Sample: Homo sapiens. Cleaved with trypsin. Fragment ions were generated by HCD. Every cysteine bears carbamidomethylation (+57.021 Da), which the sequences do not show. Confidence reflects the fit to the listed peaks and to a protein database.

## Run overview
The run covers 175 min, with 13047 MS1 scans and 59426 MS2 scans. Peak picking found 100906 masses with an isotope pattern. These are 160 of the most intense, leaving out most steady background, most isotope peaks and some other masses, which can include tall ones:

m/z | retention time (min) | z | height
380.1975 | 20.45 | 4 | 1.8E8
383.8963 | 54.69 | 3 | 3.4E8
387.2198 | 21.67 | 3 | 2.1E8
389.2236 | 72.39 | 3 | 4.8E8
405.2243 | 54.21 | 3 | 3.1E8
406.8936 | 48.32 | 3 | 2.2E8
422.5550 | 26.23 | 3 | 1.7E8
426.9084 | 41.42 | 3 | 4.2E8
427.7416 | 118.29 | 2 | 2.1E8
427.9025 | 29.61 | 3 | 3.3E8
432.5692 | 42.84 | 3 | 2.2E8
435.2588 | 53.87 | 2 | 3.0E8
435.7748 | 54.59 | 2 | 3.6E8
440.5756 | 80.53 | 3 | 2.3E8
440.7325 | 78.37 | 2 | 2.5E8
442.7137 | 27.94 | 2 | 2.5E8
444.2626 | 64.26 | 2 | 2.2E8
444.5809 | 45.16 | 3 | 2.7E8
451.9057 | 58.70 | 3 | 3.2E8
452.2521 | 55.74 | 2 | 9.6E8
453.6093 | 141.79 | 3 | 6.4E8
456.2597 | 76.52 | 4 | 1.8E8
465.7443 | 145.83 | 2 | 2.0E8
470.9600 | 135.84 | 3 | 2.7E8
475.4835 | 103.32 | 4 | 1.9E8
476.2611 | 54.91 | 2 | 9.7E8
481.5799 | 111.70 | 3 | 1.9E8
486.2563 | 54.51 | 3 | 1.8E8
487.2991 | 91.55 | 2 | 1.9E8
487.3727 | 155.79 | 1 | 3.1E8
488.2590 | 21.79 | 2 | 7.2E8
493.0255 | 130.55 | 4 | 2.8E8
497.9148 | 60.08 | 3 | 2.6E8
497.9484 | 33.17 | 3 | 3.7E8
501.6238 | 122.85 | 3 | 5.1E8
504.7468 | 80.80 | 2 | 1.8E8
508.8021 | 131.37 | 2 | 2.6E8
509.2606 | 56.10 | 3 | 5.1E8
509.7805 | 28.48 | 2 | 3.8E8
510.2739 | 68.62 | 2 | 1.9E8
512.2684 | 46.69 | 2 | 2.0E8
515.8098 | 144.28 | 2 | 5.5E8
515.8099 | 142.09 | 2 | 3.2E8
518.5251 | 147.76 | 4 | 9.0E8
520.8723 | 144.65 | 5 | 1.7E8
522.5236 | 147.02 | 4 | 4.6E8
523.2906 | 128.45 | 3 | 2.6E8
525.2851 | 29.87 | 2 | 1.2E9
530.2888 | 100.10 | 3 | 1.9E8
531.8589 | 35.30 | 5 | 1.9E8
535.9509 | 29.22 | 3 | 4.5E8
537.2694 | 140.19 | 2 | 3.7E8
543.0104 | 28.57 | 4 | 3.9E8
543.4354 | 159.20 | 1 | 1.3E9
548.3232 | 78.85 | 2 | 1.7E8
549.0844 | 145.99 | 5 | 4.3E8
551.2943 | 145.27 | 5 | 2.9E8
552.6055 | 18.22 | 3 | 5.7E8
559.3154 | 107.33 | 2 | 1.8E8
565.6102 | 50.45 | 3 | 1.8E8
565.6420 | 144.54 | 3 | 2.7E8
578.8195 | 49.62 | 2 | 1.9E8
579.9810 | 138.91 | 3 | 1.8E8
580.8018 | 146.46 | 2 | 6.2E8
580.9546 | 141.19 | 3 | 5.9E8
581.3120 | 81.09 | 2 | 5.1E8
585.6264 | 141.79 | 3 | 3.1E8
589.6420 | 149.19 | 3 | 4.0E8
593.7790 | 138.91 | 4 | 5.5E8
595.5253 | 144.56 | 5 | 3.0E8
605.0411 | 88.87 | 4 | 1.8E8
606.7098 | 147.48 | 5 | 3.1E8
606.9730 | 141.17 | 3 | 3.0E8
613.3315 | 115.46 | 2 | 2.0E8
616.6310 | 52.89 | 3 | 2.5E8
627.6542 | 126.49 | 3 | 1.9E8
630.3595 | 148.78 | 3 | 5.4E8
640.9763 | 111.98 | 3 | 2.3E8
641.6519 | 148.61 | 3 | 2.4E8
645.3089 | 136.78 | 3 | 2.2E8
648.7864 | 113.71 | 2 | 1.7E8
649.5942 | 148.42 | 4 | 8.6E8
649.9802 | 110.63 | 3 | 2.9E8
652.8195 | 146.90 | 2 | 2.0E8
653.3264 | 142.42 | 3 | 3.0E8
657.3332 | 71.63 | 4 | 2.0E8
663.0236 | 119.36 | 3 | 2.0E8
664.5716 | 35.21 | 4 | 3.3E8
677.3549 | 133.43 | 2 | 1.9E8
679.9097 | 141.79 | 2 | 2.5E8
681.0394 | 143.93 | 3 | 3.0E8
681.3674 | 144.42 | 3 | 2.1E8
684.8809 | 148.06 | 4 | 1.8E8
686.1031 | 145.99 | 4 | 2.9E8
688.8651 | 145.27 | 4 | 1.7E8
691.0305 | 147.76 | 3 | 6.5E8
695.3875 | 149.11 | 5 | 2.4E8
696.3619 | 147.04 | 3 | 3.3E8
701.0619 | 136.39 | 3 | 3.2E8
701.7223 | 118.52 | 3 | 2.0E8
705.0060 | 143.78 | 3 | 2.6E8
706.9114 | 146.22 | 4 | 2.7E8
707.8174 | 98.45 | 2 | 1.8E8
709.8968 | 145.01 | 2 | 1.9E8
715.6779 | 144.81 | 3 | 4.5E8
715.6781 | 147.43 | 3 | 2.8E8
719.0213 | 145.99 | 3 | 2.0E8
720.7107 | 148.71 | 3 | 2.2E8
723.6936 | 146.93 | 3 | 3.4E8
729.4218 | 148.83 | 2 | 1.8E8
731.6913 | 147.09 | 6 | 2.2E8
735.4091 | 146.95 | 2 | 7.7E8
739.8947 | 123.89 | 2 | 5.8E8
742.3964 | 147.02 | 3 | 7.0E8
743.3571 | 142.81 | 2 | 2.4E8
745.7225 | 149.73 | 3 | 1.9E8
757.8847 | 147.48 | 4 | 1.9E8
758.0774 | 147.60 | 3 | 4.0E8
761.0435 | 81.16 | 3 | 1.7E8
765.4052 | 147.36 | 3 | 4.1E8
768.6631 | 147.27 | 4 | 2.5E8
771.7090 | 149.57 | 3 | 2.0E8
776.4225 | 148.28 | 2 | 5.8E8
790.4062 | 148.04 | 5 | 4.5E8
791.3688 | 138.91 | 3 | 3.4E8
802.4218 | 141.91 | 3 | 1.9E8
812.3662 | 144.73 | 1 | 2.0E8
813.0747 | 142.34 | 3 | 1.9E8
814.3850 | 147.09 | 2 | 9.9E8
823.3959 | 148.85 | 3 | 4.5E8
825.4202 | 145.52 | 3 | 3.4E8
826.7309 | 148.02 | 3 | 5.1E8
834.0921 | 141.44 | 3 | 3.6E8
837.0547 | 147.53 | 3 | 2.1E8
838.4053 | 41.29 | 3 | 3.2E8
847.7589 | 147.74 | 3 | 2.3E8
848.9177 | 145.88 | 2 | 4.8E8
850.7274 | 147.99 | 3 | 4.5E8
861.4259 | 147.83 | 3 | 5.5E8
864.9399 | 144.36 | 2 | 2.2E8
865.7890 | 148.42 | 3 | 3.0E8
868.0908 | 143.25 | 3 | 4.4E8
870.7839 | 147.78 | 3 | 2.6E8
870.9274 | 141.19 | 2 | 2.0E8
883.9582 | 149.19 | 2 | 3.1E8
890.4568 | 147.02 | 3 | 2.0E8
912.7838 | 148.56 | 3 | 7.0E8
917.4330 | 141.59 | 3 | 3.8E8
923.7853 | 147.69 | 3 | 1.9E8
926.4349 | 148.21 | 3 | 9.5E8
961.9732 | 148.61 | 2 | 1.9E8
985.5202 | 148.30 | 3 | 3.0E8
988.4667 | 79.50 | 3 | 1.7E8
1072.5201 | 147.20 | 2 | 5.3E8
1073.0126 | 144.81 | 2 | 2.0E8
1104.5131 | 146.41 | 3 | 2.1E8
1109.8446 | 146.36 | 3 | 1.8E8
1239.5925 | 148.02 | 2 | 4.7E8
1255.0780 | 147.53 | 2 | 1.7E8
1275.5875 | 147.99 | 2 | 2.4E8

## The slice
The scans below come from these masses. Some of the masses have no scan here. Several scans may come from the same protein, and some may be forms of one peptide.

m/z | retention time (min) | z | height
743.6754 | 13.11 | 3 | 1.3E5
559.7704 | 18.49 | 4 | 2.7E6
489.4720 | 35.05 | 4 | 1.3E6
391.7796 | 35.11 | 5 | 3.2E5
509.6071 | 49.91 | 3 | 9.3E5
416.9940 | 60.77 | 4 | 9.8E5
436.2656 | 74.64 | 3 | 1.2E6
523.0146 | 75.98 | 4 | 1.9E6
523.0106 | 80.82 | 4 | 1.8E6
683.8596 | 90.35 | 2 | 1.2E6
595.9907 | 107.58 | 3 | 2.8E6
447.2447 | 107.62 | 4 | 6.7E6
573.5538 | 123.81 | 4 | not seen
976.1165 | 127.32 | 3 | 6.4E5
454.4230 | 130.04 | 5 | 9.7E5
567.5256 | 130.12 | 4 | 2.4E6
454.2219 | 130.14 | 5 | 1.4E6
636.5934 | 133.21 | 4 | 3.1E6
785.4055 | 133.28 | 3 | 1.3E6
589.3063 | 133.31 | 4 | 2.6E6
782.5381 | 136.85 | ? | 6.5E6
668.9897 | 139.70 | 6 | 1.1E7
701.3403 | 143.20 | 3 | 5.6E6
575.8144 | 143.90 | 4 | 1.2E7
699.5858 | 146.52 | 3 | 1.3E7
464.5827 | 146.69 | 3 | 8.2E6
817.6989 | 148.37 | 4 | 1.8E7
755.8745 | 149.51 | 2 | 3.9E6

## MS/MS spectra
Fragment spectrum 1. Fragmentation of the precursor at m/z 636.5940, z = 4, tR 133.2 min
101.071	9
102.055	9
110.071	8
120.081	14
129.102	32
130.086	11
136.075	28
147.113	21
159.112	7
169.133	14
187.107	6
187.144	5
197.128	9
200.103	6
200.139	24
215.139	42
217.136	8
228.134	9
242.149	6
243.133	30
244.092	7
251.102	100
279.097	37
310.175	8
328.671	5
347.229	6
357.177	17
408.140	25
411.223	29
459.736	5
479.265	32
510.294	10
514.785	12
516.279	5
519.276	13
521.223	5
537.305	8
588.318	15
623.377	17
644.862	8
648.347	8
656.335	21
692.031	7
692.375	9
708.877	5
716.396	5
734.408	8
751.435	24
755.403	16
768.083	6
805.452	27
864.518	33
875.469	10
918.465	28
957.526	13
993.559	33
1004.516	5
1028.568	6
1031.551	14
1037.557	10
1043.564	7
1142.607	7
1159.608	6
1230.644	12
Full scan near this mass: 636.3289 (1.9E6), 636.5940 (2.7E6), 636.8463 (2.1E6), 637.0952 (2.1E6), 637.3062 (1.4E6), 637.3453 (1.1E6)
Fragment assignments: 101.07 is imm(Q), 102.06 is imm(E), 110.07 is imm(H), 129.10 is y1-H2O, 130.09 is y1-NH3, 136.08 is imm(Y), 147.11 is y1, 215.14 is a2, 243.13 is b2, 328.67 is y6++, 347.23 is y3, 357.18 is b3, 459.74 is y8++, 516.28 is y9++, 519.28 is y5, 656.34 is y6, 755.40 is y7, 918.47 is y8, 1031.55 is y9, 1037.56 is y18++, 1159.61 is y10, 1230.64 is y11
Suggested sequence: IENIYIRSQPVAQIYVHGDSLK [near certain]

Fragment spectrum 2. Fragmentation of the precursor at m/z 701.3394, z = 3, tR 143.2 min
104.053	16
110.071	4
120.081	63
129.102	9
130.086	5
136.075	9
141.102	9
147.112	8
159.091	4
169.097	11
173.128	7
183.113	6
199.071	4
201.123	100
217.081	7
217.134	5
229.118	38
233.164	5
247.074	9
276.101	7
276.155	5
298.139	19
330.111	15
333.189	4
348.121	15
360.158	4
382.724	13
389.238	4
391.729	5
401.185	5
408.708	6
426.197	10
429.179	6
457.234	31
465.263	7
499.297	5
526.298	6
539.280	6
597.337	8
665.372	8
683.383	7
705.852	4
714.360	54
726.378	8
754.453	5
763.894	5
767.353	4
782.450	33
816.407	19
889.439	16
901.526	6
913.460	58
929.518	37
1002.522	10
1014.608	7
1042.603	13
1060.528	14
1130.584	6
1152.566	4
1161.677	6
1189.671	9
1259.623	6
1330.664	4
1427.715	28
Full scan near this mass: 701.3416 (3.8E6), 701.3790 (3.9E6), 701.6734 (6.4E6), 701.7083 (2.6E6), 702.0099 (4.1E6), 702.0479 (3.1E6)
Fragment assignments: 104.05 is imm(M), 110.07 is imm(H), 129.10 is y1-H2O, 130.09 is y1-NH3, 136.08 is imm(Y), 147.11 is y1, 201.12 is a2, 229.12 is b2, 276.16 is y2, 298.14 is int. PAE, 330.11 is int. MDT-H2O, 348.12 is int. MDT, 360.16 is b3, 389.24 is y3, 426.20 is int. PAEQ, 526.30 is y4, 539.28 is int. PAEQL, 597.34 is y5, 705.85 is y12-NH3++, 714.36 is y12++, 726.38 is y6, 763.89 is y13++, 889.44 is y7, 1002.52 is y8, 1130.58 is y9, 1259.62 is y10, 1330.66 is y11, 1427.72 is y12
Suggested sequence: DLMDTVPAEQLYEAHLEK [near certain]

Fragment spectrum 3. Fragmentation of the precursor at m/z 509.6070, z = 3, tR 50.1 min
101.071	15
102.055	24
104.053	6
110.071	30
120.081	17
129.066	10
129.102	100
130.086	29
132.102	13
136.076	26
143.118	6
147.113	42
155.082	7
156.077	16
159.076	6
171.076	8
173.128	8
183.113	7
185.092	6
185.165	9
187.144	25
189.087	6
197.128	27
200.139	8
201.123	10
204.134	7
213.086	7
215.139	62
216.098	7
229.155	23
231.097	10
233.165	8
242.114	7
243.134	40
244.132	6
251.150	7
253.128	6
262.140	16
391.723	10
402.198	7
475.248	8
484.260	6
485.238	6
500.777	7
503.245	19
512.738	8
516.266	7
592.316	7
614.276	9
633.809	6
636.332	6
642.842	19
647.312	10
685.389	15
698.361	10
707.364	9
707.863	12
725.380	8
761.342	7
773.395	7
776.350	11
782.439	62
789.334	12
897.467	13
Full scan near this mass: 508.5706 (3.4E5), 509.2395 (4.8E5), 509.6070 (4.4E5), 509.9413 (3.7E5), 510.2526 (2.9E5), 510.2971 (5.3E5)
Fragment assignments: 102.06 is imm(E), 129.10 is y1-H2O, 130.09 is y1-NH3, 147.11 is y1, 215.14 is a2, 243.13 is b2, 244.13 is y2-H2O, 262.14 is y2, 391.72 is y7++, 402.20 is int. SAKD, 475.25 is y4, 592.32 is y11++, 636.33 is int. PPLNVD, 642.84 is y12++, 685.39 is y6, 698.36 is y13-H2O++, 707.36 is y13++, 707.86 is y13++ M+1, 782.44 is y7, 897.47 is y8
Suggested sequence: IETSAKDPPLNVDK [near certain]

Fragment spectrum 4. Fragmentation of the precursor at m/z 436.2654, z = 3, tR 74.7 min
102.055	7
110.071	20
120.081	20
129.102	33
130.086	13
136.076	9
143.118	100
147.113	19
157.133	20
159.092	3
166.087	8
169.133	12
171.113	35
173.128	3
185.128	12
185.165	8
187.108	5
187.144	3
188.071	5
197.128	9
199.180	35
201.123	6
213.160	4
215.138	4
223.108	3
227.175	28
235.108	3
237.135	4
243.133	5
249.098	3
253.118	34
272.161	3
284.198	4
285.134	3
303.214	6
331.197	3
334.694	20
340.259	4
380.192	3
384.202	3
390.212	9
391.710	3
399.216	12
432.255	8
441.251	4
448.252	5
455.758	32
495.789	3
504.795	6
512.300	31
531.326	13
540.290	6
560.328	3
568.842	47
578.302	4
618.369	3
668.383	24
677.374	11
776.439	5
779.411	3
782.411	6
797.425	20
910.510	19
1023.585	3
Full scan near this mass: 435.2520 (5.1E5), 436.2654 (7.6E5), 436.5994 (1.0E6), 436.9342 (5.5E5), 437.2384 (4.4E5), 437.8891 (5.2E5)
Fragment assignments: 102.06 is imm(E), 110.07 is imm(H), 129.10 is y1-H2O, 130.09 is y1-NH3, 143.12 is a2, 147.11 is y1, 171.11 is b2, 185.17 is int. VL-CO, 199.18 is int. LL-CO, 213.16 is int. VL, 215.14 is int. LE-CO, 227.18 is int. LL, 237.14 is int. HV, 243.13 is int. LE, 284.20 is b3, 303.21 is y2, 334.69 is y5++, 340.26 is int. LLL, 380.19 is int. LEH, 390.21 is y6-H2O++, 399.22 is y6++, 432.26 is y3, 455.76 is y7++, 512.30 is y8++, 531.33 is y4, 560.33 is y9-NH3++, 568.84 is y9++, 668.38 is y5, 779.41 is y6-H2O, 797.43 is y6, 910.51 is y7, 1023.59 is y8
Suggested sequence: AVLLLEHVERK [near certain]

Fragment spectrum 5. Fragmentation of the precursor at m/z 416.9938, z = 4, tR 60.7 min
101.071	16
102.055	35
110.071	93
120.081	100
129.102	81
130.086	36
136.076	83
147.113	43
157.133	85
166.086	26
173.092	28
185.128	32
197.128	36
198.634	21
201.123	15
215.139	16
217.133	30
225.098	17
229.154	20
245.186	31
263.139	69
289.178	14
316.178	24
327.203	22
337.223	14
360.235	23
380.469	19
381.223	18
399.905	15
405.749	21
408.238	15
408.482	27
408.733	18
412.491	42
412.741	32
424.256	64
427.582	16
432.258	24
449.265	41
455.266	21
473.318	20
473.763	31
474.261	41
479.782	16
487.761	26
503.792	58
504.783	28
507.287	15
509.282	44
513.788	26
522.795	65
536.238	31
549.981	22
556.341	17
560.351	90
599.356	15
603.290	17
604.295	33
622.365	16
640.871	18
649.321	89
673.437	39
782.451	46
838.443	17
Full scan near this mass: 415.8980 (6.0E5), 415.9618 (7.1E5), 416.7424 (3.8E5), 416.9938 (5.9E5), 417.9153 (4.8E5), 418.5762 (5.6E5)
Fragment assignments: 101.07 is a1, 102.06 is imm(E), 110.07 is imm(H), 129.10 is y1-H2O, 130.09 is y1-NH3, 147.11 is y1, 337.22 is y6++, 360.24 is y3, 381.22 is b3-NH3, 405.75 is y7++, 412.49 is p-H2O++++, 412.74 is p-NH3++++, 449.27 is y8++, 473.32 is y4, 487.76 is b8-H2O++, 504.78 is y9-H2O++, 509.28 is b4-NH3, 513.79 is y9++, 560.35 is y5, 622.37 is b5-NH3, 673.44 is y6, 838.44 is b7-NH3
Suggested sequence: QIRQLESHLSLGRK [near certain]

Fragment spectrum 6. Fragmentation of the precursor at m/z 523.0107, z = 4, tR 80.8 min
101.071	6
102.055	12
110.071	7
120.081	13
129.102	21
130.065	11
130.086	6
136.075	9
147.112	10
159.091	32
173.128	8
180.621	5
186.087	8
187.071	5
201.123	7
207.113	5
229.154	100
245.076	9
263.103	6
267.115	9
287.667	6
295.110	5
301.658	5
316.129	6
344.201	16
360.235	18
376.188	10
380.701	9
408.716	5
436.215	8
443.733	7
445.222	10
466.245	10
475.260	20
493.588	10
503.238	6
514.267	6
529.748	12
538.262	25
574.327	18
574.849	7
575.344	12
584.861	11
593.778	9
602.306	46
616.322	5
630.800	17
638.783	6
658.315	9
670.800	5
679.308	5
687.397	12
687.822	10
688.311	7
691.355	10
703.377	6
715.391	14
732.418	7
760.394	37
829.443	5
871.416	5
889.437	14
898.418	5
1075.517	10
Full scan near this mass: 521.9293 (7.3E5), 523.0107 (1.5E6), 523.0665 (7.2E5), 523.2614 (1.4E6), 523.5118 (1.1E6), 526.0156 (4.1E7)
Fragment assignments: 101.07 is imm(Q), 102.06 is imm(E), 129.10 is y1-H2O, 130.09 is y1-NH3, 147.11 is y1, 159.09 is y4+++, 173.13 is a2, 180.62 is y3++, 186.09 is int. GQ, 187.07 is int. EG, 201.12 is b2, 287.67 is y5++, 301.66 is b5++, 316.13 is int. WE, 360.24 is y3, 380.70 is y7++, 436.22 is y8-H2O++, 443.73 is b8++, 445.22 is y8++, 475.26 is y4, 503.24 is int. TRMN, 529.75 is y9-NH3++, 538.26 is y9++, 574.33 is y5, 593.78 is y10-NH3++, 602.31 is b5, 630.80 is y11++, 679.31 is y12-NH3++, 687.40 is a6, 687.82 is y12++, 703.38 is y6, 715.39 is b6, 760.39 is y7, 889.44 is y8, 1075.52 is y9
Suggested sequence: VTRMNINGQWEGEVN[Deamidated]GRK [near certain]

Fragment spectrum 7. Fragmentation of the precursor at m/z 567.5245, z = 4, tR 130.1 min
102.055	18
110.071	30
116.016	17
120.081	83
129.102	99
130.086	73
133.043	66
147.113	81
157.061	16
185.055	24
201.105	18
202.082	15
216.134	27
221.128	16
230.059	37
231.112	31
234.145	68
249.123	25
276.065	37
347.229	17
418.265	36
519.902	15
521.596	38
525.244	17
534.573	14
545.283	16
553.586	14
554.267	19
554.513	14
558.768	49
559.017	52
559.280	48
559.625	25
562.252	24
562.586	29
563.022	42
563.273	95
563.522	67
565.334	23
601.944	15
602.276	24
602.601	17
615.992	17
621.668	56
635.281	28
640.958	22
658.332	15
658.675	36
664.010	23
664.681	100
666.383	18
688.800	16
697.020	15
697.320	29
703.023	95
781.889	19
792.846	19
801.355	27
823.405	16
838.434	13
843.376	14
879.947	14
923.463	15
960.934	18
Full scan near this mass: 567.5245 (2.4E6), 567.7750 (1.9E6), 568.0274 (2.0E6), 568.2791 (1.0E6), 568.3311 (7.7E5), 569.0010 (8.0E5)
Fragment assignments: 102.06 is imm(E), 110.07 is imm(H), 120.08 is imm(F), 129.10 is y1-H2O, 130.09 is y1-NH3, 133.04 is a1, 147.11 is y1, 216.13 is y2-H2O, 221.13 is int. TF-CO, 231.11 is int. TF-H2O, 234.15 is y2, 249.12 is int. TF, 276.07 is b2, 347.23 is y3, 418.27 is y4, 534.57 is b13+++, 563.02 is p-H2O++++, 563.27 is p-NH3++++, 563.52 is p-NH3++++ M+1, 565.33 is y5, 621.67 is y16+++, 640.96 is b16+++, 664.68 is y17+++, 666.38 is y6, 688.80 is b11-NH3++, 703.02 is y18+++, 792.85 is b13-NH3++, 801.36 is b13++, 843.38 is b14-NH3++, 960.93 is b16++
Suggested sequence: CDEGVERYIRDAHTFALSK [near certain]

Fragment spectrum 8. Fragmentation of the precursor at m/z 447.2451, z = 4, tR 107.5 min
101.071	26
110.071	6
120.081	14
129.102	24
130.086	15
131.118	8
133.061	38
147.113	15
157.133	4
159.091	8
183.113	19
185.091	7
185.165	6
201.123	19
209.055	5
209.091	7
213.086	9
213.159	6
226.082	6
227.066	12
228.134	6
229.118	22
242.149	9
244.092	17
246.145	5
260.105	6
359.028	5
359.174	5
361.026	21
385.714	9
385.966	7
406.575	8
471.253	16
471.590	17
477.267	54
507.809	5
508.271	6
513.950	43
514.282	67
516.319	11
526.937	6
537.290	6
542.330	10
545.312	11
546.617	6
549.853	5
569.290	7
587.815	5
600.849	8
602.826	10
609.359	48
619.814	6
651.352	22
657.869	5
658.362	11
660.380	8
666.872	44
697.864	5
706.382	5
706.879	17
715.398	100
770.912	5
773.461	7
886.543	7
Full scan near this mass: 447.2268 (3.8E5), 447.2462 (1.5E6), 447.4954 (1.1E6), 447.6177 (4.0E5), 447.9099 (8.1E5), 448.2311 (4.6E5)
Fragment assignments: 101.07 is imm(Q), 129.10 is y1-H2O, 130.09 is y1-NH3, 147.11 is y1, 159.09 is imm(W), 185.09 is int. PD-CO, 201.12 is a2, 213.09 is int. PD, 229.12 is b2, 244.09 is int. DQ, 406.58 is y10+++, 477.27 is y12+++, 507.81 is y9-NH3++, 516.32 is y9++, 600.85 is y10-NH3++, 609.36 is y10++, 657.87 is y11-H2O++, 658.36 is y11-NH3++, 666.87 is y11++, 706.88 is y12-NH3++, 715.40 is y12++, 770.91 is y13-NH3++
Suggested sequence: LDQPDWTGRLRITSK [very likely]

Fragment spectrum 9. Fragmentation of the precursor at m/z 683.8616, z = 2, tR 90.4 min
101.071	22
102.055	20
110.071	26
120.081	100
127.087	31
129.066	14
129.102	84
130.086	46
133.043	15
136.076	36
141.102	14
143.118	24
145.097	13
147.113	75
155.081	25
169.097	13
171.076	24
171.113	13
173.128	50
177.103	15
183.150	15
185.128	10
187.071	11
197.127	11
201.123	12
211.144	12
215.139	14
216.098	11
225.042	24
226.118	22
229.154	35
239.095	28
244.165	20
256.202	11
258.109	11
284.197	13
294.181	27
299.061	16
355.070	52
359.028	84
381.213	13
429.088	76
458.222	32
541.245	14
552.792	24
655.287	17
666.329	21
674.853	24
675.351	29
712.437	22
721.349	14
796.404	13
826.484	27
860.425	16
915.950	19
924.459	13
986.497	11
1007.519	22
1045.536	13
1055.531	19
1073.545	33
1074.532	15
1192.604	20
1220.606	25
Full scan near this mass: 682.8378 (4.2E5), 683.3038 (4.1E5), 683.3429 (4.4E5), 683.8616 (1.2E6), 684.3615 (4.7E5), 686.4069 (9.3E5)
Fragment assignments: 120.08 is imm(F), 129.10 is y1-H2O, 130.09 is y1-NH3, 133.04 is imm(C(cam)), 147.11 is y1, 197.13 is b2-H2O, 215.14 is b2, 294.18 is y2, 381.21 is y3, 541.25 is y4, 655.29 is y5, 674.85 is p-H2O++, 675.35 is p-NH3++, 712.44 is b6, 826.48 is b7, 986.50 is b8, 1055.53 is b9-H2O, 1073.55 is b9, 1220.61 is b10
Suggested sequence: LTRDLLNCSFK [near certain]

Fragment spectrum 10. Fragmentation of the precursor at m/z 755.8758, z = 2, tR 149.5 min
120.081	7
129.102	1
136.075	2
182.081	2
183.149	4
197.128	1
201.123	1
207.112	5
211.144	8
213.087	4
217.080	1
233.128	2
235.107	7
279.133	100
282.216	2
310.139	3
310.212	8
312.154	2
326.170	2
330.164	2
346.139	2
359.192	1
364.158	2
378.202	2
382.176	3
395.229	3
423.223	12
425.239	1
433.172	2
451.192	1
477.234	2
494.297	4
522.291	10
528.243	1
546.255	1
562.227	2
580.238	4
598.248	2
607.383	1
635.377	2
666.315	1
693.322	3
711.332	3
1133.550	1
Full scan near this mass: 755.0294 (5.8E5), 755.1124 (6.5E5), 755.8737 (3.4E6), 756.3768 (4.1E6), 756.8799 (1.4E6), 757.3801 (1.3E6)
Fragment assignments: 120.08 is imm(F), 136.08 is imm(Y), 182.08 is y1, 183.15 is int. LP-CO, 197.13 is int. VP, 207.11 is a2, 211.14 is int. LP, 213.09 is int. PD, 217.08 is int. SE, 235.11 is b2, 279.13 is y2, 310.14 is int. PDP, 310.21 is int. PLV, 312.15 is int. SEL-H2O, 326.17 is int. LPD, 330.16 is int. SEL, 378.20 is y3, 382.18 is b3, 423.22 is int. LPDP, 425.24 is int. DPLV, 451.19 is b4-H2O, 477.23 is int. FSEL, 522.29 is int. PDPLV, 580.24 is b5-H2O, 598.25 is b5, 693.32 is b6-H2O, 711.33 is b6, 1133.55 is b10
Suggested sequence: SFFSELPDPLVPY [near certain]

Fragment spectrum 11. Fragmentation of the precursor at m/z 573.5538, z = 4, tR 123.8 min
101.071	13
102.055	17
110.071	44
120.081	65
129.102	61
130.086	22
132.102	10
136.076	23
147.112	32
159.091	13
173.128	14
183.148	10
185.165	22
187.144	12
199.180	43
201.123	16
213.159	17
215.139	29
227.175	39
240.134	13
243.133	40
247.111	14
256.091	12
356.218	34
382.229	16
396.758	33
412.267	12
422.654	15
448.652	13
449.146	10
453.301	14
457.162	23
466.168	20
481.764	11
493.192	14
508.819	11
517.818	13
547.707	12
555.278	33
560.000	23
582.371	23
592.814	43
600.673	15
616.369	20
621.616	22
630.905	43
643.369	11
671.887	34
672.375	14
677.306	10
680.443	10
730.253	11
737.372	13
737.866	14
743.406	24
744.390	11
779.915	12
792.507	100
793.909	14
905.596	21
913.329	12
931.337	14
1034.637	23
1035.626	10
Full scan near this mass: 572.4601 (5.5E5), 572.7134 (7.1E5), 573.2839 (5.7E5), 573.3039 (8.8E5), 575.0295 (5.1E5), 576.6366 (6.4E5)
Fragment assignments: 102.06 is imm(E), 110.07 is imm(H), 129.10 is y1-H2O, 130.09 is y1-NH3, 147.11 is y1, 256.09 is b5-H2O++, 356.22 is int. LLE, 396.76 is y7++, 412.27 is y3, 422.65 is b8++, 453.30 is y8++, 457.16 is b9-H2O++, 466.17 is b9++, 508.82 is y9-H2O++, 517.82 is y9++, 582.37 is y5, 630.91 is y11++, 680.44 is y12++, 730.25 is b7, 792.51 is y7, 905.60 is y8, 913.33 is b9-H2O, 931.34 is b9, 1034.64 is y9
Suggested sequence: SSHCGSNNSVLLELPIGLHKK isolated at M+1 [near certain]

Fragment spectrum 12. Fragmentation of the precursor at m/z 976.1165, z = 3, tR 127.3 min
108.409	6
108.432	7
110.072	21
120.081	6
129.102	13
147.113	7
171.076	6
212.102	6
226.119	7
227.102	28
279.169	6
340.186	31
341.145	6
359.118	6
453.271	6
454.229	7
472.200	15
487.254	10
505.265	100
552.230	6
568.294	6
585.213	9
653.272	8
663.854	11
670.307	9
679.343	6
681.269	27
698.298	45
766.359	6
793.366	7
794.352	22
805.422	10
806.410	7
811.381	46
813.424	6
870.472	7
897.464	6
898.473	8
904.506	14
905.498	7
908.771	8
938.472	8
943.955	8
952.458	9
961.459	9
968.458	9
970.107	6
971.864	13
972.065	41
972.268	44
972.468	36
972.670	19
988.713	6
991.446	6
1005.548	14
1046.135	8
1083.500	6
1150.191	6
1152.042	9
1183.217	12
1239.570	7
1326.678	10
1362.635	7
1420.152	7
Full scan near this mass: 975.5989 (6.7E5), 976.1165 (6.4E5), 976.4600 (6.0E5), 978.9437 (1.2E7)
Fragment assignments: none made
Suggested sequence: no confident match

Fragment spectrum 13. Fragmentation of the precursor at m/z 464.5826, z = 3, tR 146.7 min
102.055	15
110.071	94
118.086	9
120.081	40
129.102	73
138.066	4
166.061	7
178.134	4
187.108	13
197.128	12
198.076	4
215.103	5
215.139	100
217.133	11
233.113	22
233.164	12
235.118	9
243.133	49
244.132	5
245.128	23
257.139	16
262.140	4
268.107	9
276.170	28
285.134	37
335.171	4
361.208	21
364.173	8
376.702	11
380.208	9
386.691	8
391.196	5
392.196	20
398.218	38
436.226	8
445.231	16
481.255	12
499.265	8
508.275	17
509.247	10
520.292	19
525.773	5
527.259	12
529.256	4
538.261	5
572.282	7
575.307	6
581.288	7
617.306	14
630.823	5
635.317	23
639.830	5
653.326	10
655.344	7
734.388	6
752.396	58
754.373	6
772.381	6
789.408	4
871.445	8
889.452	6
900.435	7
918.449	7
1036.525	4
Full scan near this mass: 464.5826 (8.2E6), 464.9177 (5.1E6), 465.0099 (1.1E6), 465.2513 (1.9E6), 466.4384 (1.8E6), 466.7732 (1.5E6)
Fragment assignments: 102.06 is imm(E), 110.07 is imm(H), 118.09 is y1, 120.08 is imm(F), 215.10 is y2-H2O, 215.14 is a2, 217.13 is int. PF-CO, 233.11 is y2, 235.12 is int. HP, 243.13 is b2, 245.13 is int. PF, 257.14 is int. FH-CO, 276.17 is int. FK, 285.13 is int. FH, 361.21 is y3, 376.70 is y6++, 391.20 is int. FKD, 392.20 is int. PFF, 398.22 is int. IFH, 436.23 is y7-H2O++, 445.23 is y7++, 508.28 is y4, 520.29 is int. PFFK, 527.26 is int. EIFH, 529.26 is int. FHPF, 538.26 is int. FFKD, 575.31 is y9++, 630.82 is y10-H2O++, 635.32 is int. PFFKD, 639.83 is y10++, 655.34 is y5, 734.39 is y6-H2O, 752.40 is y6, 871.45 is y7-H2O, 889.45 is y7, 1036.53 is y8
Suggested sequence: LEIFHPFFKDV [near certain]

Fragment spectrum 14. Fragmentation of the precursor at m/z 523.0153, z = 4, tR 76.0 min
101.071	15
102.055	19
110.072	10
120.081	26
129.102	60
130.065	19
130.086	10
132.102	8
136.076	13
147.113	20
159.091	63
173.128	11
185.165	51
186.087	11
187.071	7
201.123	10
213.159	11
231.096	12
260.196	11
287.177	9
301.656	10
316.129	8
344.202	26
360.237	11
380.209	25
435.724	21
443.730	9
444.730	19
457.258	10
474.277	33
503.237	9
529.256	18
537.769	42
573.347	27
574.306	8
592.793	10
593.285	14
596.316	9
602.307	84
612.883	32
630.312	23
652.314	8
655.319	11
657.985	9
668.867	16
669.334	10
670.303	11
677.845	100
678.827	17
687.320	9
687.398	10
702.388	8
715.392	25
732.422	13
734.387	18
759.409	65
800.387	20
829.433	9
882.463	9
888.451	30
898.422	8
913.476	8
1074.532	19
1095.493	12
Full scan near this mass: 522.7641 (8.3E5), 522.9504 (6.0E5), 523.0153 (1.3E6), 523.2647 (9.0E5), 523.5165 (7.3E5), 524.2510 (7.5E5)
Fragment assignments: 101.07 is imm(Q), 102.06 is imm(E), 129.10 is y1-H2O, 130.09 is y1-NH3, 147.11 is y1, 159.09 is imm(W), 173.13 is a2, 186.09 is int. GQ, 187.07 is int. EG, 201.12 is b2, 287.18 is y5++, 301.66 is b5++, 316.13 is int. WE, 360.24 is y3, 380.21 is y7++, 435.72 is y8-H2O++, 443.73 is b8++, 444.73 is y8++, 474.28 is y4, 503.24 is int. TRMN, 529.26 is y9-NH3++, 537.77 is y9++, 573.35 is y5, 592.79 is y10-H2O++, 593.29 is y10-NH3++, 602.31 is b5, 630.31 is y11++, 687.40 is a6, 702.39 is y6, 715.39 is b6, 759.41 is y7, 829.43 is b7, 888.45 is y8, 1074.53 is y9
Suggested sequence: VTRMNINGQWEGEVNGRK isolated at M+1 [near certain]

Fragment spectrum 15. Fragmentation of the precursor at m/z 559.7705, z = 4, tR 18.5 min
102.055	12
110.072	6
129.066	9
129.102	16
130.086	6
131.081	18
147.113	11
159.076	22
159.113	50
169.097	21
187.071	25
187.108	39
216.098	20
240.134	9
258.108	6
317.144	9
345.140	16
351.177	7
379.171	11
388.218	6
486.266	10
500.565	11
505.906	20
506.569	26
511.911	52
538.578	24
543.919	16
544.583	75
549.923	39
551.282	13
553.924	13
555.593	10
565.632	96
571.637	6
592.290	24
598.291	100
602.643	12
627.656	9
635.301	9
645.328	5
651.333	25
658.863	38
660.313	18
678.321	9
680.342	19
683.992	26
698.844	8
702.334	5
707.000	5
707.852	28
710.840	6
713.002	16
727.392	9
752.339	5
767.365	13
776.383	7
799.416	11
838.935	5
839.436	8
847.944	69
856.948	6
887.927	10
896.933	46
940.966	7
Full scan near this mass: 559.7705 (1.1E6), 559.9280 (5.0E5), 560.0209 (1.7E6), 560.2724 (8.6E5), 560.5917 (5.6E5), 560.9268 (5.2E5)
Fragment assignments: 102.06 is imm(E), 110.07 is imm(H), 129.07 is int. AG, 129.10 is y1-H2O, 130.09 is y1-NH3, 131.08 is y2++, 147.11 is y1, 159.08 is int. SA, 159.11 is a2, 169.10 is b2-H2O, 187.07 is int. GE, 187.11 is b2, 216.10 is int. SAG, 240.13 is b3-H2O, 258.11 is int. AGE, 345.14 is int. SAGE, 379.17 is int. PGSH, 486.27 is y5, 658.86 is y13-H3PO4++, 660.31 is y19+++, 683.99 is y20+++, 698.84 is y13-H2O++, 707.85 is y13++, 713.00 is y21+++, 727.39 is y14-H3PO4++, 776.38 is y14++, 799.42 is y16-H3PO4++, 847.94 is y17-H3PO4++, 887.93 is y17-H2O++, 896.93 is y17++
Suggested sequence: VSAGEPGSHPS[Phospho]PAPRRSPAGNK [toss-up] or VSAGEPGSHPSPAPRRS[Phospho]PAGNK [toss-up]

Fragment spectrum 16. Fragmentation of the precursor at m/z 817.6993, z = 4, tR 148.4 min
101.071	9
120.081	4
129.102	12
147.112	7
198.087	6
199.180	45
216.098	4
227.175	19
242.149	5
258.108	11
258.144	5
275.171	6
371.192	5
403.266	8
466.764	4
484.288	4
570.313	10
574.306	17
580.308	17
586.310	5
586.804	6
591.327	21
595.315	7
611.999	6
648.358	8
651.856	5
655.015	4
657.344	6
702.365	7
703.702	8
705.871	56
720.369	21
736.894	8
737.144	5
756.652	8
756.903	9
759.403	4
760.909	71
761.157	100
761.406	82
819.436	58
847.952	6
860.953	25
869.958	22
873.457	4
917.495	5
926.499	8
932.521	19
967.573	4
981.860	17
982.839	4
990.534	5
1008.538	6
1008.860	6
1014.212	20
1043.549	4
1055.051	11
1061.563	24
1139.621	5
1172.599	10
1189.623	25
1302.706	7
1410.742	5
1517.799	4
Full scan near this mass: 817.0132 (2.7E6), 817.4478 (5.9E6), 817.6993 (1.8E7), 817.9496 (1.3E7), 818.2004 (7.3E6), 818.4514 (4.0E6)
Fragment assignments: 101.07 is imm(Q), 129.10 is y1-H2O, 147.11 is y1, 198.09 is int. NT-H2O, 199.18 is a2, 216.10 is int. NT, 227.18 is b2, 242.15 is int. IQ, 258.11 is int. QE, 258.14 is y2-NH3, 275.17 is y2, 371.19 is int. LQE, 403.27 is y3, 466.76 is y8++, 574.31 is y5-NH3, 586.31 is y10-H2O++, 586.80 is y10-NH3++, 591.33 is y5, 595.32 is y10++, 651.86 is y11++, 702.37 is y6-H2O, 720.37 is y6, 759.40 is y13++, 760.91 is y27++++, 761.16 is y27++++ M+1, 761.41 is y27++++ M+2, 819.44 is y7, 873.46 is y15++, 932.52 is y8, 981.86 is y26+++, 1014.21 is y27+++, 1043.55 is y9-H2O, 1061.56 is y9, 1172.60 is y10-NH3, 1189.62 is y10, 1302.71 is y11, 1517.80 is y13
Suggested sequence: LLPPYLRVIQGDGVDINTLQEIVEGMKQK isolated at M+1 [very likely]

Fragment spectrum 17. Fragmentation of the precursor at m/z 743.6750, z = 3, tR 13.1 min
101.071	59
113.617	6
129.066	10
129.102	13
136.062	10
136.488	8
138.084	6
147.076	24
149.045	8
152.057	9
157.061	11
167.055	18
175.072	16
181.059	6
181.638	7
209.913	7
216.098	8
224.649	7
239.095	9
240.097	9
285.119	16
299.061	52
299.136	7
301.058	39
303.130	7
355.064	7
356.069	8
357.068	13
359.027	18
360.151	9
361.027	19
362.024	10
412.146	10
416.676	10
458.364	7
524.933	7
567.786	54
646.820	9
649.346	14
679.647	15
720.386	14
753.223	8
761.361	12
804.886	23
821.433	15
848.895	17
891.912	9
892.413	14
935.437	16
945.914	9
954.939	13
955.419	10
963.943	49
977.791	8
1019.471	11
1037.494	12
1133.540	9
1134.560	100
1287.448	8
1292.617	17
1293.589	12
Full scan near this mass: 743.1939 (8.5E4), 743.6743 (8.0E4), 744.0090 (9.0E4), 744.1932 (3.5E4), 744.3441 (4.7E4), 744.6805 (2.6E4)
Fragment assignments: 101.07 is imm(Q), 129.10 is y1-H2O, 147.08 is a2, 157.06 is b2-H2O, 175.07 is b2, 216.10 is int. SQ, 285.12 is b3-H2O, 303.13 is b3, 360.15 is b4, 567.79 is y11++, 646.82 is y13++, 649.35 is y6, 720.39 is y7, 761.36 is y15++, 804.89 is y16++, 821.43 is y8, 891.91 is y18++, 892.41 is y18++ M+1, 935.44 is y19++, 954.94 is y20-H2O++, 955.42 is y20-NH3++, 963.94 is y20++, 1019.47 is y21-NH3++, 1037.49 is y10, 1134.56 is y11, 1292.62 is y13
Suggested sequence: SSQGSSSSTQSAPSETASASKEK [near certain]

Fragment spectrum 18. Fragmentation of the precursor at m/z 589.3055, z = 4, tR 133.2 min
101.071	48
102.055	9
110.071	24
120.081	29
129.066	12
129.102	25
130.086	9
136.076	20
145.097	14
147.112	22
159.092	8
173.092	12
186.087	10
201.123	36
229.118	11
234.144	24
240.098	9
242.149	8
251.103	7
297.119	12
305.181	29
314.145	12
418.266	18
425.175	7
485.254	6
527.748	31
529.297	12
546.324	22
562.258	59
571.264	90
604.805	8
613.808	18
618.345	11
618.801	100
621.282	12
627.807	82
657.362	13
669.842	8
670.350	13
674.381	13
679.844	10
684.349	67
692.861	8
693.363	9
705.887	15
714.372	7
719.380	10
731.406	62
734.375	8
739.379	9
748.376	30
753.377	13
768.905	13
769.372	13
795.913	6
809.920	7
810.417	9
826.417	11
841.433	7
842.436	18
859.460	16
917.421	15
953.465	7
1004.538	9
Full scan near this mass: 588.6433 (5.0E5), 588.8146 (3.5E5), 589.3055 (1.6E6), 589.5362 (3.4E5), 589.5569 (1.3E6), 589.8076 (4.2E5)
Fragment assignments: 101.07 is imm(Q), 102.06 is imm(E), 110.07 is imm(H), 129.10 is y1-H2O, 130.09 is y1-NH3, 147.11 is y1, 186.09 is int. QG, 201.12 is y4-NH3++, 234.14 is y2, 242.15 is int. IQ, 305.18 is y3, 314.15 is int. QQG, 418.27 is y4, 485.25 is y9-H2O++, 527.75 is b10++, 529.30 is y5-NH3, 546.32 is y5, 562.26 is b11-H2O++, 571.26 is b11++, 618.80 is b12-H2O++, 627.81 is b12++, 674.38 is y6, 684.35 is b13++, 731.41 is y7, 748.38 is b14++, 842.44 is y8-NH3, 859.46 is y8
Suggested sequence: RGDTSGETLHSLIQQGQQIASK [near certain]

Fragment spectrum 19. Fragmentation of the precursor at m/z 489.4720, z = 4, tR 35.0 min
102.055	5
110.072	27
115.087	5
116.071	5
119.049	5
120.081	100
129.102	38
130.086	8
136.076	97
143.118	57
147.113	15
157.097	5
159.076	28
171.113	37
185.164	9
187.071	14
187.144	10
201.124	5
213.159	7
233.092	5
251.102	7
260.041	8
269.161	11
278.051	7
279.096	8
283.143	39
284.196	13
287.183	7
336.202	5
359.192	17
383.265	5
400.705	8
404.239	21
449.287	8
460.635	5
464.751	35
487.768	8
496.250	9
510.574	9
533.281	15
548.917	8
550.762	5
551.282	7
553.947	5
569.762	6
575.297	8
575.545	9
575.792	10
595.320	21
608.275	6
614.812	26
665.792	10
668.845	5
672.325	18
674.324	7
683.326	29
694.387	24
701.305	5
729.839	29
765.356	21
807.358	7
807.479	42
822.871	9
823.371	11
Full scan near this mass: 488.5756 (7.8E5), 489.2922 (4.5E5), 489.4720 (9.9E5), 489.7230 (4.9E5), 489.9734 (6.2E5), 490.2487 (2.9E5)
Fragment assignments: 102.06 is imm(E), 110.07 is imm(H), 120.08 is imm(F), 129.10 is y1-H2O, 130.09 is y1-NH3, 136.08 is imm(Y), 147.11 is y1, 159.08 is int. DA-CO, 187.07 is int. DA, 251.10 is int. YD-CO, 279.10 is int. YD, 283.14 is a2, 287.18 is y4++, 464.75 is y7++, 510.57 is y12+++, 533.28 is y8++, 548.92 is y13+++, 614.81 is y9++, 672.33 is y10++, 729.84 is y11++, 765.36 is y12++, 822.87 is y13++, 823.37 is y13++ M+1
Suggested sequence: FYDADDYHPEENRRK [near certain]

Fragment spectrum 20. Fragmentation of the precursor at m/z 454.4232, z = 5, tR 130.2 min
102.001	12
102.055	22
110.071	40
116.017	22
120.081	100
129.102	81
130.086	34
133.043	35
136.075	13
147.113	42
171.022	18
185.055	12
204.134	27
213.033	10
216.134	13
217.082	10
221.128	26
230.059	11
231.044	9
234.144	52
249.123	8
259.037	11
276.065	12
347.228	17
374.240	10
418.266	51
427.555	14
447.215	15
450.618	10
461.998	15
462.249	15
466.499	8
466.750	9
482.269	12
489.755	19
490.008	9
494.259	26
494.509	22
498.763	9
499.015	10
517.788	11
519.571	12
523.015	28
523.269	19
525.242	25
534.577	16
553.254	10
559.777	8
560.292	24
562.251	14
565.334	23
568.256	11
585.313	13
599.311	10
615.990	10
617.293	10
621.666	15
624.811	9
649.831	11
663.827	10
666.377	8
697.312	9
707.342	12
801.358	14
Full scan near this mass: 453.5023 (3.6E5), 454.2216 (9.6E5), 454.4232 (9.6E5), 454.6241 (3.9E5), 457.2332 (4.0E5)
Fragment assignments: 102.06 is imm(E), 110.07 is imm(H), 120.08 is imm(F), 129.10 is y1-H2O, 130.09 is y1-NH3, 133.04 is a1, 136.08 is imm(Y), 147.11 is y1, 216.13 is y2-H2O, 221.13 is int. TF-CO, 234.14 is y2, 249.12 is int. TF, 276.07 is b2, 347.23 is y3, 418.27 is y4, 450.62 is p-H2O^5, 534.58 is b13+++, 565.33 is y5, 568.26 is b14+++, 621.67 is y16+++, 666.38 is y6, 697.31 is b11++, 801.36 is b13++
Suggested sequence: CDEGVERYIRDAHTFALSK isolated at M+1 [near certain]

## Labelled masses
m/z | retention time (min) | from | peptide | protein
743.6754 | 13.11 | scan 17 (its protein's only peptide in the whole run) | SSQGSSSSTQSAPSETASASKEK | ZMYND8 (rests on one peptide)
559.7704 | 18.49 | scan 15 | VSAGEPGSHPS[Phospho]PAPRRSPAGNK (site uncertain) | FARP1
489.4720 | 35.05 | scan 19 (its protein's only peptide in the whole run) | FYDADDYHPEENRRK | IDNK (rests on one peptide)
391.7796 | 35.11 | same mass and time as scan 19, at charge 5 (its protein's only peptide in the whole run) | FYDADDYHPEENRRK | IDNK (rests on one peptide)
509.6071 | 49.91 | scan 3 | IETSAKDPPLNVDK | MRAS
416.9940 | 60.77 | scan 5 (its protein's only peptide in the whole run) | QIRQLESHLSLGRK | PEX11B (rests on one peptide)
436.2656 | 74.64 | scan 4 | AVLLLEHVERK | ACSL6
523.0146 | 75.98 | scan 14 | VTRMNINGQWEGEVNGRK isolated at M+1 | CRKL
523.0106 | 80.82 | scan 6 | VTRMNINGQWEGEVN[Deamidated]GRK | CRKL
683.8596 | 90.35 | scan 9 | LTRDLLNCSFK | NAMPT
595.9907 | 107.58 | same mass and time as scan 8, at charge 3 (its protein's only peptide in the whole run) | LDQPDWTGRLRITSK | NECAP1 (rests on one peptide)
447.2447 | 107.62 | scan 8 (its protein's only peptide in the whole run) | LDQPDWTGRLRITSK | NECAP1 (rests on one peptide)
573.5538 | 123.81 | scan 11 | SSHCGSNNSVLLELPIGLHKK isolated at M+1 | ARHGAP35
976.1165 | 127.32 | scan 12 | unassigned | -
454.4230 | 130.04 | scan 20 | CDEGVERYIRDAHTFALSK isolated at M+1 | ARHGAP35
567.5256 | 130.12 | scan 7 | CDEGVERYIRDAHTFALSK | ARHGAP35
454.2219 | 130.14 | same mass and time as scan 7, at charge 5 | CDEGVERYIRDAHTFALSK | ARHGAP35
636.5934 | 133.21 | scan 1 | IENIYIRSQPVAQIYVHGDSLK | ACSL6
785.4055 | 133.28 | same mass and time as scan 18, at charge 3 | RGDTSGETLHSLIQQGQQIASK | ARHGAP35
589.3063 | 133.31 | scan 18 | RGDTSGETLHSLIQQGQQIASK | ARHGAP35
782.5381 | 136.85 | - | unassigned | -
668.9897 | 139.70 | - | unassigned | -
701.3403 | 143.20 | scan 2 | DLMDTVPAEQLYEAHLEK | ARHGAP35
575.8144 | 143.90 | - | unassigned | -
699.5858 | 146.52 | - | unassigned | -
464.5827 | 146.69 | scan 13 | LEIFHPFFKDV | ARHGAP35
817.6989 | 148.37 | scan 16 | LLPPYLRVIQGDGVDINTLQEIVEGMKQK isolated at M+1 | NAMPT
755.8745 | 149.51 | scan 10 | SFFSELPDPLVPY | ARHGAP35

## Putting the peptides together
- Scans 1 and 4: 2 peptides of Long-chain-fatty-acid--CoA ligase 6 (ACSL6, Q9UKU0). These scans cover residues 206-216 and 573-594 of its 697 residues.
- Scans 2, 7, 10, 11, 13, 18 and 20: 6 peptides of Rho GTPase-activating protein 35 (ARHGAP35, Q9NRY4). These scans cover residues 202-220, 405-422, 706-727, 811-831, 931-941 and 1323-1335 of its 1499 residues.
- Scans 9 and 16: 2 peptides of Nicotinamide phosphoribosyltransferase (NAMPT, P43490). These scans cover residues 343-371 and 390-400 of its 491 residues.